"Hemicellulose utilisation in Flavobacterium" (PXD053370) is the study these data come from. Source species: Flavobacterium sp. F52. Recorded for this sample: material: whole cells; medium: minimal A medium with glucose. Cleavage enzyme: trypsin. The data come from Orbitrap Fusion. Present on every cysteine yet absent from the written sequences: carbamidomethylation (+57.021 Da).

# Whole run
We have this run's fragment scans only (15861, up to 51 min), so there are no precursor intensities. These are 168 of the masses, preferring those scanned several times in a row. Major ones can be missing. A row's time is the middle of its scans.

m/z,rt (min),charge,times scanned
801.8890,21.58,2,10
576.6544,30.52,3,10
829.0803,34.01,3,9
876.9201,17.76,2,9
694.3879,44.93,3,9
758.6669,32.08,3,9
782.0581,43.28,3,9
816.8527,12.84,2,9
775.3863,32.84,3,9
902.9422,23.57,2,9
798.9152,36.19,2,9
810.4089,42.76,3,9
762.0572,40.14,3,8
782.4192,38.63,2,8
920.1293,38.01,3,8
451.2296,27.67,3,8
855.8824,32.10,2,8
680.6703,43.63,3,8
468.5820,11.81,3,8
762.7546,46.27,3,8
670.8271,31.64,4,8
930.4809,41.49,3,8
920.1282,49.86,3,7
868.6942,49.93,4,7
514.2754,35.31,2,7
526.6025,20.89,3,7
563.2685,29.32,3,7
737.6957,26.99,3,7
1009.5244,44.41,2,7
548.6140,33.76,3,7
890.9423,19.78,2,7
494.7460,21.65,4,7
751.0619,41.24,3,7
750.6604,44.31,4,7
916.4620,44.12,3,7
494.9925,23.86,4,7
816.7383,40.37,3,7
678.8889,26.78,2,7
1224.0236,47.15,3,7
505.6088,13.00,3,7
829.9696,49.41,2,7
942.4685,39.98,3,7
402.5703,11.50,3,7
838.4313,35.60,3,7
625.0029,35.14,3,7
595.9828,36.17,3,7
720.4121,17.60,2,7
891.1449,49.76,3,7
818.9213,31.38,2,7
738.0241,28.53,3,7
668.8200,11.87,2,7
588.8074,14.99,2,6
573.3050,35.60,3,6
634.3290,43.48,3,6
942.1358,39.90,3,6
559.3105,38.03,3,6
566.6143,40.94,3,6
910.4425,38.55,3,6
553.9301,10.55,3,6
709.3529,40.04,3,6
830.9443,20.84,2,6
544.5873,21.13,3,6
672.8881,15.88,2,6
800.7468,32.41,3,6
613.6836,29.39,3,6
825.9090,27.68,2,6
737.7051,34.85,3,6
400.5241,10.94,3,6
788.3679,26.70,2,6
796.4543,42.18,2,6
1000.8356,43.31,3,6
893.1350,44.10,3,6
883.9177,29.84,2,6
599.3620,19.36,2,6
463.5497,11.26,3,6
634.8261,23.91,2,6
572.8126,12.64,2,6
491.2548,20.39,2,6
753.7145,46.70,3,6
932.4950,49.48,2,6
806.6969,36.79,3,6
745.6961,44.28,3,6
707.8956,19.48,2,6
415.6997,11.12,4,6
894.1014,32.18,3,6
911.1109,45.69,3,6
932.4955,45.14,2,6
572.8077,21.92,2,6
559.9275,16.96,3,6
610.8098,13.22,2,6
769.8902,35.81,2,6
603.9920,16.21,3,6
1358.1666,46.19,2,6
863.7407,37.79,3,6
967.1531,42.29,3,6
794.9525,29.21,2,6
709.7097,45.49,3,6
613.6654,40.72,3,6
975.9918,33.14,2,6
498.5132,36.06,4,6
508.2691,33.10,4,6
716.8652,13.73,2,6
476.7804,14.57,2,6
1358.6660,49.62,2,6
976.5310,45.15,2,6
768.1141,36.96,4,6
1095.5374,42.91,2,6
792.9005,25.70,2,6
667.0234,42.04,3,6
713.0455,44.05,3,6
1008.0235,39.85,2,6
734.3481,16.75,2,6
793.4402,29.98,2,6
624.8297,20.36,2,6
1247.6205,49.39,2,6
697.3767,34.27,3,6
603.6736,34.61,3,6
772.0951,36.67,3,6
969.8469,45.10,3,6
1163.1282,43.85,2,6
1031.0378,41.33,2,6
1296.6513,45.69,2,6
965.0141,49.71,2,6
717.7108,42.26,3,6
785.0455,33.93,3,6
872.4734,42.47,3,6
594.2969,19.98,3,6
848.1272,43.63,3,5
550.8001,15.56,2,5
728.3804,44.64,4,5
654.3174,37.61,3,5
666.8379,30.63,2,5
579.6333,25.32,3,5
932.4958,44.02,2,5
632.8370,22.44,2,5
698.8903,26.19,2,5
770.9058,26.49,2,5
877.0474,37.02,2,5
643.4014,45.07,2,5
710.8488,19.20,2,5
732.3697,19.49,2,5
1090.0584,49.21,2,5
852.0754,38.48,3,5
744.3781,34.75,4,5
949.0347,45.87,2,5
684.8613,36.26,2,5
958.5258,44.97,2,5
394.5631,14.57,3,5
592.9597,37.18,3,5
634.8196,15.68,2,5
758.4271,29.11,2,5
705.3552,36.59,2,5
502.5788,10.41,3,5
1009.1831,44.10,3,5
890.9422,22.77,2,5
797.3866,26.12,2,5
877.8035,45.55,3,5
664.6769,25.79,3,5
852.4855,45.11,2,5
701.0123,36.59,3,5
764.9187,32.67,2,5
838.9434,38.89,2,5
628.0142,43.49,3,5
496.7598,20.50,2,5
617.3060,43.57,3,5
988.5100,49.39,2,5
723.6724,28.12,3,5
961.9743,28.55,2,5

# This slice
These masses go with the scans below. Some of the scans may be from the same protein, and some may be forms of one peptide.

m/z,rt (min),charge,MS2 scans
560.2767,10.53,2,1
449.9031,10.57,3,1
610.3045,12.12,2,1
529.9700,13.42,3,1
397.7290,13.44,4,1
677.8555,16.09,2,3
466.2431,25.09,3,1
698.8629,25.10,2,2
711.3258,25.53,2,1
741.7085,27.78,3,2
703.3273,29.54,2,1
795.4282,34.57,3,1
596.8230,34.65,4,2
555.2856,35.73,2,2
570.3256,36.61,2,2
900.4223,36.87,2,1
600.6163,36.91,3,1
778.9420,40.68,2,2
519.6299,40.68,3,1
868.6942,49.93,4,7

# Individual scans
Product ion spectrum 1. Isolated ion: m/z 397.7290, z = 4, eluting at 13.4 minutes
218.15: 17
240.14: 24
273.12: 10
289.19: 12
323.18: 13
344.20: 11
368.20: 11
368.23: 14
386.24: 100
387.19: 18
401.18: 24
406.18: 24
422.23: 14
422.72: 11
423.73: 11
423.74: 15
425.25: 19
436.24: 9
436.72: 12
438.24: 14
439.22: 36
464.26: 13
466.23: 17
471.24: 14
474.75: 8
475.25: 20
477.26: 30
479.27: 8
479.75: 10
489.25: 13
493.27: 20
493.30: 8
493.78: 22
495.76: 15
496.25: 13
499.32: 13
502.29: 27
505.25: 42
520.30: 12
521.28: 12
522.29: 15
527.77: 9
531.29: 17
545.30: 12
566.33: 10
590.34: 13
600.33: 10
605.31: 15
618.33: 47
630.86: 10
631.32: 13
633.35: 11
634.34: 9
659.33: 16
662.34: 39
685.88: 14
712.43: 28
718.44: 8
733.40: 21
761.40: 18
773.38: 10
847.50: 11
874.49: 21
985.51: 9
Matched peaks:
  218.15 y2
  240.14 internal PAA
  289.19 y3
  368.20 b4-H2O
  368.23 y4-H2O
  386.24 y4
  406.18 internal PGHGG
  425.25 y9++
  493.78 y11-NH3++
  495.76 b11++
  499.32 y5
  502.29 y11++
  505.25 internal PGHGGV
  545.30 b12++
  566.33 y12++
  685.88 b15++
  712.43 y8
Top hit: LSQGAKPGHGGVLPAAK (confident)

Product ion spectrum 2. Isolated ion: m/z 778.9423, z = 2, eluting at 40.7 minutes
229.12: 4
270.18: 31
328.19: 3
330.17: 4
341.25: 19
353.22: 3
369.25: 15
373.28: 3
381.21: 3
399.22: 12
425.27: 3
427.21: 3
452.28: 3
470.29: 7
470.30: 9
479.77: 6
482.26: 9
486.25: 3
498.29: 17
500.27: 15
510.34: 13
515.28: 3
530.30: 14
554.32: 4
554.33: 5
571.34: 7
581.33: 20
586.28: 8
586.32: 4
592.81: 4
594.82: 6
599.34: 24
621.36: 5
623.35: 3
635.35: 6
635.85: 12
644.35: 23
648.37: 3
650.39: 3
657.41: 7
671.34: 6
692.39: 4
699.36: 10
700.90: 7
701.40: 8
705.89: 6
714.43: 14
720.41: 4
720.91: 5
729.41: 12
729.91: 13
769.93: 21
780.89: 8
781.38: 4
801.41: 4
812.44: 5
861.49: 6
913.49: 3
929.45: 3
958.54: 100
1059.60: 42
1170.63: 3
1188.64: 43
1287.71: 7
Matched peaks:
  270.18 b3
  330.17 internal VET
  341.25 a4
  369.25 b4
  373.28 y3
  399.22 internal GLVE
  470.30 a5
  479.77 y8++
  498.29 b5
  510.34 y4
  530.30 y9++
  571.34 a6
  581.33 b6-H2O
  586.28 internal PFGFH
  592.81 b11++
  594.82 y10++
  599.34 b6
  635.35 y11-H2O++
  644.35 y11++
  657.41 y5
  699.36 internal PFGFHI
  700.90 y12++
  701.40 y12++ isotope
  705.89 b13++
  714.43 y6
  720.41 y13-H2O++
  720.91 y13-H2O++ isotope
  729.41 y13++
  729.91 y13++ isotope
  769.93 precursor-H2O++
  861.49 y7
  958.54 y8
  1059.60 y9
  1170.63 y10-H2O
  1188.64 y10
  1287.71 y11
Top hit: VGLVETPFGFHIIK (confident)

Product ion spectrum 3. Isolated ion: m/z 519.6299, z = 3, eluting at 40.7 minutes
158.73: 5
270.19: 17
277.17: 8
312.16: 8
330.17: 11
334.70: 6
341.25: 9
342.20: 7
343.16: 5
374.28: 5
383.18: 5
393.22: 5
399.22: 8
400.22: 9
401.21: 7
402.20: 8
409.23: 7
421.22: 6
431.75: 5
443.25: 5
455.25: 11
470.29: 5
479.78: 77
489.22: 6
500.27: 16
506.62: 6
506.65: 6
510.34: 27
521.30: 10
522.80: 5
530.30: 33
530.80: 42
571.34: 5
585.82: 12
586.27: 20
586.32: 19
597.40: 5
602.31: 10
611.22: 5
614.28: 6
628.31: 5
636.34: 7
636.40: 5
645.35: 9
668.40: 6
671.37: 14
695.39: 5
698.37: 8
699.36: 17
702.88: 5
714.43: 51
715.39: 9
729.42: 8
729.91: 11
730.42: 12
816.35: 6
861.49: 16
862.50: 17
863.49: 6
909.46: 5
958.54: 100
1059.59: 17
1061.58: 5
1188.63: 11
The same neutral mass as scan 2, in a different charge state and at about the same time. Recurring here: that scan's y4, y6, y7, y8, y8++, y9, y9++ and y10.
Matched peaks:
  330.17 internal VET
  342.20 internal LVE
  399.22 internal GLVE
  443.25 internal LVET
  479.78 y8++
  489.22 internal FGFH
  510.34 y4
  521.30 y9-H2O++
  530.30 y9++
  530.80 y9++ isotope
  585.82 y10-H2O++
  586.27 internal PFGFH
  699.36 internal PFGFHI
  714.43 y6
  861.49 y7
  862.50 y7 isotope
  958.54 y8
  1059.59 y9
  1188.63 y10
Top hit: VGLVETPFGFHIIK (confident)

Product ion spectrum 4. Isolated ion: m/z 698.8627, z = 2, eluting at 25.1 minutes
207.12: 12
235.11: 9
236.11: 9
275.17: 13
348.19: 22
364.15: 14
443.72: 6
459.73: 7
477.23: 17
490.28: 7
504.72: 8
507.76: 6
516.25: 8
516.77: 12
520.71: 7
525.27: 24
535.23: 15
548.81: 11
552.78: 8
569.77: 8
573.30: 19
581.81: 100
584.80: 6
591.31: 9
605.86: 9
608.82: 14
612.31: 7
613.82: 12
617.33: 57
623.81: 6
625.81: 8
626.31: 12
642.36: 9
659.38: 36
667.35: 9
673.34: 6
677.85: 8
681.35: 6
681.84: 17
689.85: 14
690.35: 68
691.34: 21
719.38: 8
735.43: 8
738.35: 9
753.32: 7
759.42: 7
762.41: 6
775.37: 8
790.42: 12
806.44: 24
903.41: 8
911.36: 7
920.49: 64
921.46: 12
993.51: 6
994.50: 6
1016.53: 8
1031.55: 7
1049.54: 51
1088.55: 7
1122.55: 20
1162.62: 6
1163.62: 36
Matched peaks:
  235.11 b2
  275.17 y2
  348.19 b3
  477.23 b4
  516.77 y8-NH3++
  525.27 y8++
  552.78 b9-H2O++
  573.30 y9-NH3++
  581.81 y9++
  608.82 y10-NH3++
  617.33 y10++
  625.81 b10++
  642.36 y5-NH3
  659.38 y5
  689.85 precursor-H2O++
  690.35 precursor-NH3++
  738.35 b6
  806.44 y6
  920.49 y7
  993.51 b8
  1049.54 y8
  1122.55 b9
  1162.62 y9
Top hit: YAIENFRVEQK (confident)

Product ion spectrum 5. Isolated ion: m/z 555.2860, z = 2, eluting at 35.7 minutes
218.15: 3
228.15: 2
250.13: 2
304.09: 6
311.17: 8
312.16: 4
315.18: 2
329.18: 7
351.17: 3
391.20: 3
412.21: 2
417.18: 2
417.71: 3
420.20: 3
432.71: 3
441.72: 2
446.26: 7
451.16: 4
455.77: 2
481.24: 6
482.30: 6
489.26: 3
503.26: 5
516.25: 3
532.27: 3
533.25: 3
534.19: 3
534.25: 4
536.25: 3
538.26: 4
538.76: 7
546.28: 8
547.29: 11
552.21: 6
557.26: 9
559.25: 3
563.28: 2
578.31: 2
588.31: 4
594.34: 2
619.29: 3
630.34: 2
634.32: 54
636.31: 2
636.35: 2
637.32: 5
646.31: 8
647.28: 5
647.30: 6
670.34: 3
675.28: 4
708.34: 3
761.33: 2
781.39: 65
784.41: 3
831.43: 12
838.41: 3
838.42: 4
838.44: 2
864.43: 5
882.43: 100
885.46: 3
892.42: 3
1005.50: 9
Matched peaks:
  304.09 internal GMD
  311.17 b3-H2O
  312.16 b3-NH3
  329.18 b3
  391.20 y7++
  417.18 internal GMDL
  432.71 y8-H2O++
  441.72 y8++
  446.26 y4
  451.16 internal FGMD
  489.26 y9-H2O++
  516.25 b5-NH3
  546.28 precursor-H2O++
  634.32 y6
  647.28 b6-NH3
  761.33 b7-H2O
  781.39 y7
  864.43 y8-H2O
  882.43 y8
  892.42 b8
Top hit: NLTFGMDLAK (confident)

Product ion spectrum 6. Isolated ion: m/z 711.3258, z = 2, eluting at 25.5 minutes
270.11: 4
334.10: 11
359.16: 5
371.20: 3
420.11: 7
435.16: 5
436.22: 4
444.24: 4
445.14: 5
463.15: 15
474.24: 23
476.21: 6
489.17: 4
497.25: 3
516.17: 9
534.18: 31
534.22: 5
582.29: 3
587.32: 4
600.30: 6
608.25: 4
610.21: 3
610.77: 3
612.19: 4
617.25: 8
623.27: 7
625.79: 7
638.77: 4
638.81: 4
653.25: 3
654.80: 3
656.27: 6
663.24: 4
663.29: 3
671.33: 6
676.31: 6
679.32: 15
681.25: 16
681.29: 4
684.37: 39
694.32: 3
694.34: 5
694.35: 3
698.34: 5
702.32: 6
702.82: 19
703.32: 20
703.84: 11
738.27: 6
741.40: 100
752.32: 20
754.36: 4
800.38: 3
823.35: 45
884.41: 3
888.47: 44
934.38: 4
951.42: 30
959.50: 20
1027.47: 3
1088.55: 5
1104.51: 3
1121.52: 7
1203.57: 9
Matched peaks:
  270.11 b3-CH4SO
  334.10 b3
  371.20 y7++
  436.22 y8-NH3++
  445.14 b4-H2O
  463.15 b4
  474.24 y4
  516.17 b5-H2O
  534.18 b5
  587.32 y5
  617.25 b6-CH4SO
  653.25 a6
  663.24 b6-H2O
  679.32 precursor-CH4SO++
  681.25 b6
  684.37 y6
  702.32 precursor-H2O++
  702.82 precursor-NH3++
  703.32 precursor-NH3++ isotope
  738.27 b7
  741.40 y7
  884.41 b9-CH4SO
  888.47 y8
  959.50 y9
  1088.55 y10
  1203.57 y11
Top hit: AM(ox)DEAFGPLGNQR (confident)

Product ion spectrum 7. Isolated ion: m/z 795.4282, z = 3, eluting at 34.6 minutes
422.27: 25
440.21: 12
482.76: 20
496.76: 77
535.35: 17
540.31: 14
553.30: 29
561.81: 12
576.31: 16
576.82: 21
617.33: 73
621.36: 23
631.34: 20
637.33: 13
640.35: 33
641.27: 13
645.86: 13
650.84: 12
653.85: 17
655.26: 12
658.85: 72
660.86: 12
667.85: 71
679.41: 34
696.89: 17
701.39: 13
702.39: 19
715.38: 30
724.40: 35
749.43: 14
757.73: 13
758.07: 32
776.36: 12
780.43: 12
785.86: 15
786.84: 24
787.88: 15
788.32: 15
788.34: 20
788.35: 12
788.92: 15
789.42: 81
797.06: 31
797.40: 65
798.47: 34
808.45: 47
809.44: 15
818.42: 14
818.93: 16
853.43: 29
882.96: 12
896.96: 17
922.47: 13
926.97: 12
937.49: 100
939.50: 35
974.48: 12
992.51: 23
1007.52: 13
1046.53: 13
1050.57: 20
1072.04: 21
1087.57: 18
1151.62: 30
Matched peaks:
  422.27 y3
  482.76 y8++
  535.35 y4
  621.36 b5
  653.85 y11++
  701.39 y12-H2O++
  749.43 b6
  757.73 y19+++
  758.07 y19+++ isotope
  789.42 precursor-H2O+++
  818.42 y14++
  818.93 y14++ isotope
  896.96 b15++
  1007.52 y17++
  1046.53 b18-H2O++
  1072.04 y18++
Top hit: IKEHLQSELQTIEENGIFKK (probable)

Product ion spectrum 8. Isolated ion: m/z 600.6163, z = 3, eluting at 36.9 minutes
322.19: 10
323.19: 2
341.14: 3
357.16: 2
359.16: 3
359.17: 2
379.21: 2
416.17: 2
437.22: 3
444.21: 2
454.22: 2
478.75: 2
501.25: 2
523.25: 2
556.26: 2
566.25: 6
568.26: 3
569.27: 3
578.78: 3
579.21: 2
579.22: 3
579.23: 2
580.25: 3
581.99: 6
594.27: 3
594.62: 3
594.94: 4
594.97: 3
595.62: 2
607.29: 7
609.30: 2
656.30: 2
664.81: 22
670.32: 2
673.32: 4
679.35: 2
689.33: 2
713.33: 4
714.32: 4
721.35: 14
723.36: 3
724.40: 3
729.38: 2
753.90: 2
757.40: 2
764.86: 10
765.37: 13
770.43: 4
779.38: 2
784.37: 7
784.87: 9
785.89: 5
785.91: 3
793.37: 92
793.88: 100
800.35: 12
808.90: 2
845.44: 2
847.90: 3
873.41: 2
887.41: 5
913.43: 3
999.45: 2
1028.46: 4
Matched peaks:
  322.19 y2
  341.14 b4-H2O
  357.16 y5++
  359.16 b4
  416.17 internal DGKD
  437.22 y3
  444.21 b9++
  454.22 b5-H2O
  566.25 y4
  578.78 y9++
  594.62 precursor-H2O+++
  594.94 precursor-NH3+++
  607.29 y10++
  656.30 y11-NH3++
  664.81 y11++
  673.32 b13-H2O++
  713.33 y5
  721.35 y12++
  764.86 y13++
  765.37 y13++ isotope
  784.37 y14-H2O++
  784.87 y14-NH3++
  793.37 y14++
  793.88 y14++ isotope
  800.35 y6
  887.41 b9
  913.43 y7
  1028.46 y8
Top hit: DVGSIDGKDISFEDFR (confident)

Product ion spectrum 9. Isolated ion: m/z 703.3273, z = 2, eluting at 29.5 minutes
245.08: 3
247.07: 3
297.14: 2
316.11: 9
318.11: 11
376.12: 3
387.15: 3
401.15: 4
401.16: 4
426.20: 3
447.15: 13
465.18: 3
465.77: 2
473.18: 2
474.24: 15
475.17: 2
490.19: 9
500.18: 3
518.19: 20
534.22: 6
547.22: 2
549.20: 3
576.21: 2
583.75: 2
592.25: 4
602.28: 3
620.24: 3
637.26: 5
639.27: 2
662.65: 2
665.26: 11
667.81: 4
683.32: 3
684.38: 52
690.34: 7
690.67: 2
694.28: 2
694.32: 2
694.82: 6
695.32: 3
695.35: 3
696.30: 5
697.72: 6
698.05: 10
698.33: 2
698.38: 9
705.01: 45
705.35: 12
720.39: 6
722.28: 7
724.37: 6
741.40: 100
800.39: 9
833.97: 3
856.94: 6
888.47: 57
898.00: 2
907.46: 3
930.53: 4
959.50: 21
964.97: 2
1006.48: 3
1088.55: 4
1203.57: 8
Against scan 6, the neutral mass is about 16.00 Da lighter. Shared peaks include that scan's y4, y6, y7, y8, y9, y10 and y11. Moved by the same mass: scan 6's b3 to 318.11, b4 to 447.15, b5 to 518.19, b6 to 665.26, b7 to 722.28.
Matched peaks:
  245.08 internal DE
  247.07 internal MD
  316.11 internal DEA
  318.11 b3
  376.12 internal MDE
  447.15 b4
  474.24 y4
  490.19 a5
  500.18 b5-H2O
  518.19 b5
  602.28 y11++
  637.26 a6
  665.26 b6
  667.81 y12++
  684.38 y6
  694.28 a7
  694.32 precursor-H2O++
  694.82 precursor-NH3++
  722.28 b7
  724.37 y7-NH3
  741.40 y7
  888.47 y8
  959.50 y9
  1088.55 y10
  1203.57 y11
Top hit: AMDEAFGPLGNQR (confident)

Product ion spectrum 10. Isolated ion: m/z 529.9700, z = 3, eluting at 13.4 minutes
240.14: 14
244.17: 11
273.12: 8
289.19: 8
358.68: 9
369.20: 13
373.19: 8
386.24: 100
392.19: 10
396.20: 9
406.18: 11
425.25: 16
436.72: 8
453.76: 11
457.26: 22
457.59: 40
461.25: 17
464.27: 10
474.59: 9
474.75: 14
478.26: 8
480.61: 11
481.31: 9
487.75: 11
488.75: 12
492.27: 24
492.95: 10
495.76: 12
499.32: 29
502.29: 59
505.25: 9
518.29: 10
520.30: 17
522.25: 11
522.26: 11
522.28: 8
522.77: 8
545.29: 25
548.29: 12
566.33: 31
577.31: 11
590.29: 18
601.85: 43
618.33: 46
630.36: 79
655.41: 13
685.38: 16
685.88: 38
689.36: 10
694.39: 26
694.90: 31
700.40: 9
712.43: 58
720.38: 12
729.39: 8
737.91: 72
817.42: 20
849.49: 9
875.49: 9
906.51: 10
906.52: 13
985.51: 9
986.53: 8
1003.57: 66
Same neutral mass as scan 1, at another charge and at about the same time. Shared peaks include scan 1's b15++, y3, y4, y5, y8, y9++, y11++ and y12++.
Matched peaks:
  240.14 internal PAA
  273.12 internal SQG
  289.19 y3
  386.24 y4
  406.18 internal PGHGG
  425.25 y9++
  453.76 y10++
  492.27 y16+++
  495.76 b11++
  499.32 y5
  502.29 y11++
  505.25 internal PGHGGV
  545.29 b12++
  566.33 y12++
  630.36 y14++
  655.41 y7
  685.88 b15++
  694.39 y15++
  694.90 y15++ isotope
  712.43 y8
  729.39 y16-NH3++
  737.91 y16++
  849.49 y9
  906.51 y10
  986.53 y11-NH3
  1003.57 y11
Top hit: LSQGAKPGHGGVLPAAK (confident)

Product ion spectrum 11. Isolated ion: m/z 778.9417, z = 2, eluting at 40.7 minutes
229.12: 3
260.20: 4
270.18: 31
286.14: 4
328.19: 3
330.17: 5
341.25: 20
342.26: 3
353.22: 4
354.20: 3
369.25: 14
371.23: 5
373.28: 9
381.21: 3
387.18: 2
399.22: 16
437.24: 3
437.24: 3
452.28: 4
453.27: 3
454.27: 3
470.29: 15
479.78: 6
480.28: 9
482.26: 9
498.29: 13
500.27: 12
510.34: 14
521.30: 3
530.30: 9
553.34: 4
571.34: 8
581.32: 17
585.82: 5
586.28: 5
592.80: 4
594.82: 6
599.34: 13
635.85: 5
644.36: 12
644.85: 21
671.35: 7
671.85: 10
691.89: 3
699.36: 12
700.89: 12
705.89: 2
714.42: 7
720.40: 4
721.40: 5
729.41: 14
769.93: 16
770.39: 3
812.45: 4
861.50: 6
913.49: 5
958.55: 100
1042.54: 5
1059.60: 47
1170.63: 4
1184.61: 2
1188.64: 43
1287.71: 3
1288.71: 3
The same neutral mass as scan 3, in a different charge state and at about the same time. The peaks in common include scan 3's y4, y6, y7, y8, y8++, y9, y9++ and y10.
Matched peaks:
  229.12 internal VE
  260.20 y2
  270.18 b3
  330.17 internal VET
  341.25 a4
  369.25 b4
  373.28 y3
  399.22 internal GLVE
  470.29 a5
  479.78 y8++
  480.28 b5-H2O
  498.29 b5
  510.34 y4
  521.30 y9-H2O++
  530.30 y9++
  571.34 a6
  581.32 b6-H2O
  585.82 y10-H2O++
  586.28 internal PFGFH
  592.80 b11++
  594.82 y10++
  599.34 b6
  635.85 y11-NH3++
  644.36 y11++
  691.89 y12-H2O++
  699.36 internal PFGFHI
  700.89 y12++
  705.89 b13++
  714.42 y6
  720.40 y13-H2O++
  729.41 y13++
  769.93 precursor-H2O++
  861.50 y7
  958.55 y8
  1059.60 y9
  1170.63 y10-H2O
  1184.61 b11
  1188.64 y10
  1287.71 y11
  1288.71 y11 isotope
Top hit: VGLVETPFGFHIIK (confident)

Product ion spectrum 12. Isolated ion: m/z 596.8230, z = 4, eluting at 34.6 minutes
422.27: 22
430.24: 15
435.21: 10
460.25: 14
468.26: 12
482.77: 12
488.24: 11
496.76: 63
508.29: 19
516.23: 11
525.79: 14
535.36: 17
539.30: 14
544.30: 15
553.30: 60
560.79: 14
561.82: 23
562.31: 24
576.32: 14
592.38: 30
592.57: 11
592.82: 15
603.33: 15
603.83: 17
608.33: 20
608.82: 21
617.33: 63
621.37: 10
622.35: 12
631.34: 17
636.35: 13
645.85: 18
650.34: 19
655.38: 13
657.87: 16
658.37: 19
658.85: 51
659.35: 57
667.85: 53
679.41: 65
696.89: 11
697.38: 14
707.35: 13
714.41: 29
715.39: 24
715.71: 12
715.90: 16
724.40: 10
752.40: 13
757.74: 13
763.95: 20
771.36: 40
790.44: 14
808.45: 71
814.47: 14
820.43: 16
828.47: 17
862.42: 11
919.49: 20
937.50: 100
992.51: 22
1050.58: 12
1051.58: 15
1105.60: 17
Same neutral mass as scan 7, at another charge and at about the same time. Recurring here: that scan's b5, y3, y4 and y19+++.
Matched peaks:
  422.27 y3
  508.29 b4
  535.36 y4
  539.30 y9++
  592.38 y5
  592.57 precursor-NH3++++
  592.82 precursor-NH3++++ isotope
  603.83 b10++
  621.37 b5
  757.74 y19+++
Top hit: IKEHLQSELQTIEENGIFKK (probable)

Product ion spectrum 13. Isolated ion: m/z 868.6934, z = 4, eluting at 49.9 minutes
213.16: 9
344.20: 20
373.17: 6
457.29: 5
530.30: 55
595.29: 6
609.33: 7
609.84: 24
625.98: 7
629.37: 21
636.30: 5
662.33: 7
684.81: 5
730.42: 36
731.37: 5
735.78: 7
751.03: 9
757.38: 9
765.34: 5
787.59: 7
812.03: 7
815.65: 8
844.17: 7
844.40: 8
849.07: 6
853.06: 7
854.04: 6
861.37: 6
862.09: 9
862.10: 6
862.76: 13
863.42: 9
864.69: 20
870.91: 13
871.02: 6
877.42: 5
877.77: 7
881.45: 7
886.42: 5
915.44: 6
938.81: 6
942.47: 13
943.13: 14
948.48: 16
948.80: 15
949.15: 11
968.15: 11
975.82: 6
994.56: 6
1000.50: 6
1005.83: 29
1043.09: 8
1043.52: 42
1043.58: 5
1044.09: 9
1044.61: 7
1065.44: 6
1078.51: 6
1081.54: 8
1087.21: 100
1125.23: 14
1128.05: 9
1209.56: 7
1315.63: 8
Matched peaks:
  213.16 b2
  344.20 b3
  457.29 b4
  530.30 y5
  609.33 y12++
  629.37 y6
  730.42 y7
  815.65 y29++++
  1000.50 b27+++
  1005.83 y27+++
  1043.52 y28+++
  1087.21 y29+++
  1128.05 b19++
Top hit: VIMIDSTDFEGKFEFRPLEPGYGLTVGNALR (probable)

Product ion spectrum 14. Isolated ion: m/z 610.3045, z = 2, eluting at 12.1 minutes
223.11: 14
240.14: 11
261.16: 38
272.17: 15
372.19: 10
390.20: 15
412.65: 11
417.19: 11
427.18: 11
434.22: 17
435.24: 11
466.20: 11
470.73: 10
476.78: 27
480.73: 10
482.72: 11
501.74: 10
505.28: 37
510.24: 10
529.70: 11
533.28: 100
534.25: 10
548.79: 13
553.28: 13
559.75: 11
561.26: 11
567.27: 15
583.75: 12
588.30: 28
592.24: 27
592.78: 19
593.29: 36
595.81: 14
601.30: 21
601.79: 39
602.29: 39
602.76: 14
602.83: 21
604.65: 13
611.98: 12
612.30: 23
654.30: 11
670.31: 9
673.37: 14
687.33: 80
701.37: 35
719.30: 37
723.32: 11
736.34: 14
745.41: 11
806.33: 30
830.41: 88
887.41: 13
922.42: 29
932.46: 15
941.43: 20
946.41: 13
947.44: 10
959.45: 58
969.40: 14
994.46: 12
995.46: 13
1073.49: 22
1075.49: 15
Matched peaks:
  261.16 y2
  372.19 y3-H2O
  390.20 y3
  417.19 b4-NH3
  427.18 internal PAEE
  434.22 b4
  505.28 a5
  533.28 b5
  601.30 precursor-H2O++
  601.79 precursor-NH3++
  602.29 precursor-NH3++ isotope
  670.31 y6-NH3
  673.37 a7
  687.33 y6
  701.37 b7
  830.41 b8
  941.43 b9-H2O
  959.45 b9
  1073.49 b10
Top hit: GRGYVPAEENK (confident)

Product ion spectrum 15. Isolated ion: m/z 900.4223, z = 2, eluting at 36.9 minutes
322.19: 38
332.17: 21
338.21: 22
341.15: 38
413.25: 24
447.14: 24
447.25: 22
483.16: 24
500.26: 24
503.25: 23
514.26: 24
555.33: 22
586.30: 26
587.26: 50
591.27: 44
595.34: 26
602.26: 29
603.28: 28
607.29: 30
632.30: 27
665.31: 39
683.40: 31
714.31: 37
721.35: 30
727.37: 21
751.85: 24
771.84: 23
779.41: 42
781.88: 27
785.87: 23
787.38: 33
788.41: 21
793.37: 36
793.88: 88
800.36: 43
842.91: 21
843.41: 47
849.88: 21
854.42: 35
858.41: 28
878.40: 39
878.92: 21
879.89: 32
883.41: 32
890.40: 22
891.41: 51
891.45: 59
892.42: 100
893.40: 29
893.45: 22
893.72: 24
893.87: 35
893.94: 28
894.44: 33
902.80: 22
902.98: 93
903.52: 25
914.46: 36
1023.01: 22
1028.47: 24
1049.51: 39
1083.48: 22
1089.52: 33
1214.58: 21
The same neutral mass as scan 8, in a different charge state and at about the same time. Recurring here: scan 8's y6, y8, y10++, y12++ and y14++.
Matched peaks:
  341.15 b4-H2O
  587.26 b6
  607.29 y10++
  721.35 y12++
  793.37 y14++
  800.36 y6
  842.91 y15++
  891.41 precursor-H2O++
  1028.47 y8
Top hit: DVGSIDGKDISFEDFR (probable)

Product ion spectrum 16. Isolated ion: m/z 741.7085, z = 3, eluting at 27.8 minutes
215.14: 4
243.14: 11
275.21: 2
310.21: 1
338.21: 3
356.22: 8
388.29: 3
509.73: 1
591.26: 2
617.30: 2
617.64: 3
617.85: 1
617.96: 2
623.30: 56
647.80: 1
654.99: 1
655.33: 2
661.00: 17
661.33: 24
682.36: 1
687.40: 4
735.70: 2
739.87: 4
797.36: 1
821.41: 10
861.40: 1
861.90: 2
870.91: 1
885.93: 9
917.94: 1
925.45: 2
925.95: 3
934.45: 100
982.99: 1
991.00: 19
Matched peaks:
  215.14 a2
  243.14 b2
  275.21 y2
  338.21 b3-H2O
  356.22 b3
  388.29 y3
  617.85 y10++
  623.30 y15+++
  661.00 y16+++
  661.33 y16+++ isotope
  682.36 y11++
  687.40 y6
  735.70 precursor-H2O+++
  739.87 y12++
  821.41 y13++
  885.93 y14++
  925.45 y15-H2O++
  925.95 y15-NH3++
  934.45 y15++
  991.00 y16++
Top hit: EILPEYDEERVYPSDIKK (confident)

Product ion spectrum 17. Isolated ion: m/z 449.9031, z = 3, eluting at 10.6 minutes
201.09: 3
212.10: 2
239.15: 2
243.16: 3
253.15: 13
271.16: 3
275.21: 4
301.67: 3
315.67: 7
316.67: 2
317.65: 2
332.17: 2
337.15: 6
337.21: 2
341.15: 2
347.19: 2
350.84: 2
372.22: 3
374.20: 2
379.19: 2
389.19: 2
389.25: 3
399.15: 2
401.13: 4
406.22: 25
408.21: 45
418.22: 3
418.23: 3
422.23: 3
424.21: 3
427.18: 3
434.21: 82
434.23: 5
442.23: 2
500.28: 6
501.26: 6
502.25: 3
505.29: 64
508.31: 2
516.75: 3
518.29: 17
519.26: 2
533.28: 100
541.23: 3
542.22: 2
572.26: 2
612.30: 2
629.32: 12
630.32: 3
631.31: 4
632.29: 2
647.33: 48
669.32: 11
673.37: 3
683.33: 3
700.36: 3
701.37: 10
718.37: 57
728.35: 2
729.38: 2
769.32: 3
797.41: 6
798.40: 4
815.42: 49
Relative to scan 14, this peptide measures about 128.09 Da heavier. Shared peaks include scan 14's b4, b5 and b7. Shifted by that mass: that scan's y2 to 389.25 (y3 here), y3 to 518.29 (y4 here), y6 to 815.42 (y7 here).
Matched peaks:
  243.16 a3
  315.67 b6++
  372.22 y3-NH3
  389.25 y3
  406.22 a4
  408.21 y7++
  427.18 internal PAEE
  434.21 b4
  500.28 y4-H2O
  501.26 y4-NH3
  505.29 a5
  518.29 y4
  533.28 b5
  629.32 y5-H2O
  647.33 y5
  669.32 internal PAEENK
  700.36 y6-H2O
  701.37 b7
  718.37 y6
  797.41 y7-H2O
  798.40 y7-NH3
  815.42 y7
Top hit: GRGYVPAEENKK (confident)

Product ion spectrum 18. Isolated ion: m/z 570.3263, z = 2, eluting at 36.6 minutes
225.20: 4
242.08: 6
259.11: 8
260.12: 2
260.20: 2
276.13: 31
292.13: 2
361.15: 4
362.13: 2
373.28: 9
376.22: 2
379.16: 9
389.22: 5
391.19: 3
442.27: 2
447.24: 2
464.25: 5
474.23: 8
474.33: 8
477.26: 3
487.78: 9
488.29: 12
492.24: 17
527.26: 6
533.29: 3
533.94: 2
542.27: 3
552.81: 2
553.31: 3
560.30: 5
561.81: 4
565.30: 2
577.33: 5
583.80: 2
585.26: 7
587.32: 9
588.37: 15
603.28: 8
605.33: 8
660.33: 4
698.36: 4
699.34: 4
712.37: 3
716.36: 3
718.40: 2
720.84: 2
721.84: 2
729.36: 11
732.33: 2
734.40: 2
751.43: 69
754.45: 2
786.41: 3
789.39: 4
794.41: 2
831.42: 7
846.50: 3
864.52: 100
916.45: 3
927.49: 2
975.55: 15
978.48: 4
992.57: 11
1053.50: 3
Matched peaks:
  259.11 b2-NH3
  260.20 y2
  276.13 b2
  373.28 y3
  376.22 y6++
  389.22 b3
  391.19 internal IYN
  474.33 y4
  487.78 y8-H2O++
  488.29 y8-H2O++ isotope
  492.24 internal IYNT
  561.81 precursor-NH3++
  588.37 y5
  734.40 y6-NH3
  751.43 y6
  846.50 y7-H2O
  864.52 y7
  992.57 y8
Top hit: FQIYNTLIK (confident)

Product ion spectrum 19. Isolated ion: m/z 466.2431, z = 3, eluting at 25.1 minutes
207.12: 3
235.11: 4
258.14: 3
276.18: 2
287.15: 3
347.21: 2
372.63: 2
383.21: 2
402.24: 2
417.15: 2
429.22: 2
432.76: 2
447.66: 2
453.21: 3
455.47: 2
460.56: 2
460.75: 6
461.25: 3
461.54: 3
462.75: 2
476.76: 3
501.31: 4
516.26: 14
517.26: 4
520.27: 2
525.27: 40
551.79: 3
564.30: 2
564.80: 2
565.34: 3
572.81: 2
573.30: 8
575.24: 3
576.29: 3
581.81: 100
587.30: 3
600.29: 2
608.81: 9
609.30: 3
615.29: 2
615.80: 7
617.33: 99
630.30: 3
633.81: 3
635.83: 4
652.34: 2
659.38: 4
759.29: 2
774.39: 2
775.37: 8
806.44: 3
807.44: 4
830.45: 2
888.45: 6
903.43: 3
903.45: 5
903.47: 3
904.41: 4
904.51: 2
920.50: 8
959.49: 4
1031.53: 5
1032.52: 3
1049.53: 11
Same neutral mass as scan 4, at another charge and at about the same time. Shared peaks include scan 4's b2, y5, y6, y7, y8, y8++, y9++ and y10++.
Matched peaks:
  207.12 a2
  235.11 b2
  258.14 y2-NH3
  460.75 y7++
  516.26 y8-H2O++
  525.27 y8++
  572.81 y9-H2O++
  573.30 y9-NH3++
  581.81 y9++
  608.81 y10-NH3++
  617.33 y10++
  659.38 y5
  806.44 y6
  903.47 y7-NH3
  920.50 y7
  1031.53 y8-H2O
  1032.52 y8-NH3
  1049.53 y8
Top hit: YAIENFRVEQK (confident)

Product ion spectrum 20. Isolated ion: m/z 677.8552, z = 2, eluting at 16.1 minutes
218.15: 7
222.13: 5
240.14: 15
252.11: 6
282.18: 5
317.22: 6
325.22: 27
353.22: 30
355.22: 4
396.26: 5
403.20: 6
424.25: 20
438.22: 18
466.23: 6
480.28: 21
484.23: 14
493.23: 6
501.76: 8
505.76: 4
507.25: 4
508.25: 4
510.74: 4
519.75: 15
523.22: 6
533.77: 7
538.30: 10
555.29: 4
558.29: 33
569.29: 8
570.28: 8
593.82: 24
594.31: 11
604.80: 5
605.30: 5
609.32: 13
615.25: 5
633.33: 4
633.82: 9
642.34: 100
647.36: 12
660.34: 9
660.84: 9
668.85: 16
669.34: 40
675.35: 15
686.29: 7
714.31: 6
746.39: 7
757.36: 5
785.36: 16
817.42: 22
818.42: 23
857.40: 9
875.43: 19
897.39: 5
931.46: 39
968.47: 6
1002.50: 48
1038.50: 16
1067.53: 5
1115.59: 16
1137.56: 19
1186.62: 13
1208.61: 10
Matched peaks:
  222.13 b3-H2O
  240.14 b3
  325.22 a4
  353.22 b4
  396.26 a5
  424.25 b5
  466.23 y8++
  493.23 y9-NH3++
  501.76 y9++
  538.30 b6
  558.29 y10++
  593.82 y11++
  604.80 b12++
  605.30 b12++ isotope
  609.32 y5
  633.33 y12-H2O++
  633.82 y12-NH3++
  642.34 y12++
  647.36 a7
  668.85 precursor-H2O++
  669.34 precursor-NH3++
  675.35 b7
  746.39 b8
  817.42 b9
  818.42 b9 isotope
  931.46 y8
  1002.50 y9
  1115.59 y10
  1186.62 y11
  1208.61 b12
Top hit: APAIANHAAYVEK (confident)

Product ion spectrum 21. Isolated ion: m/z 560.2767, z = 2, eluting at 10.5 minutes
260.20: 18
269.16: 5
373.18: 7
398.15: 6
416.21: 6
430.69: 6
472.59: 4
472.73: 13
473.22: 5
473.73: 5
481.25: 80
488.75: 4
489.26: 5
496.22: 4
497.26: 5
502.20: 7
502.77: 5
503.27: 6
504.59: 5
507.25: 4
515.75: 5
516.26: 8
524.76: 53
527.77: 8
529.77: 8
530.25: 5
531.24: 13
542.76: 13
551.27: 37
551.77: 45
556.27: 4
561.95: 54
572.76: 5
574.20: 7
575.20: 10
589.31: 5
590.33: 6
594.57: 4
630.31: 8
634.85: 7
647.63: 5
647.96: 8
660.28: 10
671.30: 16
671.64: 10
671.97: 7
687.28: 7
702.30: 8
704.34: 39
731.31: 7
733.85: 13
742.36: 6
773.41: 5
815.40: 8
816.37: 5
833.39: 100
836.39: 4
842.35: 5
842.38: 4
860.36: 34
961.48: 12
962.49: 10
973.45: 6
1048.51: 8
Matched peaks:
  260.20 y2
  269.16 b3-H2O
  416.21 b4
  430.69 b8++
  472.73 y8-NH3++
  481.25 y8++
  515.75 y9-H2O++
  524.76 y9++
  531.24 b5
  551.27 precursor-H2O++
  551.77 precursor-NH3++
  589.31 y5
  660.28 b6
  704.34 y6
  731.31 b7
  833.39 y7
  842.35 b8-H2O
  860.36 b8
  961.48 y8
  973.45 b9
  1048.51 y9
Top hit: ASKEDEAEIK (confident)

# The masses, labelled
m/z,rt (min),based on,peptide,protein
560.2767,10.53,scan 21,ASKEDEAEIK,Periplasmic chaperone PpiD (A0A444W388)
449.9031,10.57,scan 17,GRGYVPAEENKK,rpoA
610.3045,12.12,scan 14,GRGYVPAEENK,rpoA
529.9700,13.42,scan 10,LSQGAKPGHGGVLPAAK,-
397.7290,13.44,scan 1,LSQGAKPGHGGVLPAAK,-
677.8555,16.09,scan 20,APAIANHAAYVEK,Periplasmic chaperone PpiD (A0A444W388)
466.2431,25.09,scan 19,YAIENFRVEQK,rpoA
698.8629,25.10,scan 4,YAIENFRVEQK,rpoA
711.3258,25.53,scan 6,AM(ox)DEAFGPLGNQR,Periplasmic chaperone PpiD (A0A444W388)
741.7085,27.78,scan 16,EILPEYDEERVYPSDIKK,-
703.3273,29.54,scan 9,AMDEAFGPLGNQR,Periplasmic chaperone PpiD (A0A444W388)
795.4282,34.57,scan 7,IKEHLQSELQTIEENGIFKK,-
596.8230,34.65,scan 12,IKEHLQSELQTIEENGIFKK,-
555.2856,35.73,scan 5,NLTFGMDLAK,rpoA
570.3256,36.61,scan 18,FQIYNTLIK,Periplasmic chaperone PpiD (A0A444W388)
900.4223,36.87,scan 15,DVGSIDGKDISFEDFR,Periplasmic chaperone PpiD (A0A444W388)
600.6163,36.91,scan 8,DVGSIDGKDISFEDFR,Periplasmic chaperone PpiD (A0A444W388)
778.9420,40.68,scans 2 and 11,VGLVETPFGFHIIK,Periplasmic chaperone PpiD (A0A444W388)
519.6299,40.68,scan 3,VGLVETPFGFHIIK,Periplasmic chaperone PpiD (A0A444W388)
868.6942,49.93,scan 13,VIMIDSTDFEGKFEFRPLEPGYGLTVGNALR,rpoA

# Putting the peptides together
- Scans 2, 3, 6, 8, 9, 11, 15, 18, 20 and 21: 6 peptides of Periplasmic chaperone PpiD (NU08_1019, A0A444W388, Flavobacterium anhuiense). These scans cover residues 42-57, 160-168, 241-250, 431-444, 506-518 and 656-668 of its 699 residues.
- Scans 4, 5, 13, 14, 17 and 19: 5 peptides of DNA-directed RNA polymerase subunit alpha (rpoA, A0ABY0LZM3, Flavobacterium anhuiense). These scans cover residues 12-42, 149-160, 182-192 and 315-324 of its 330 residues.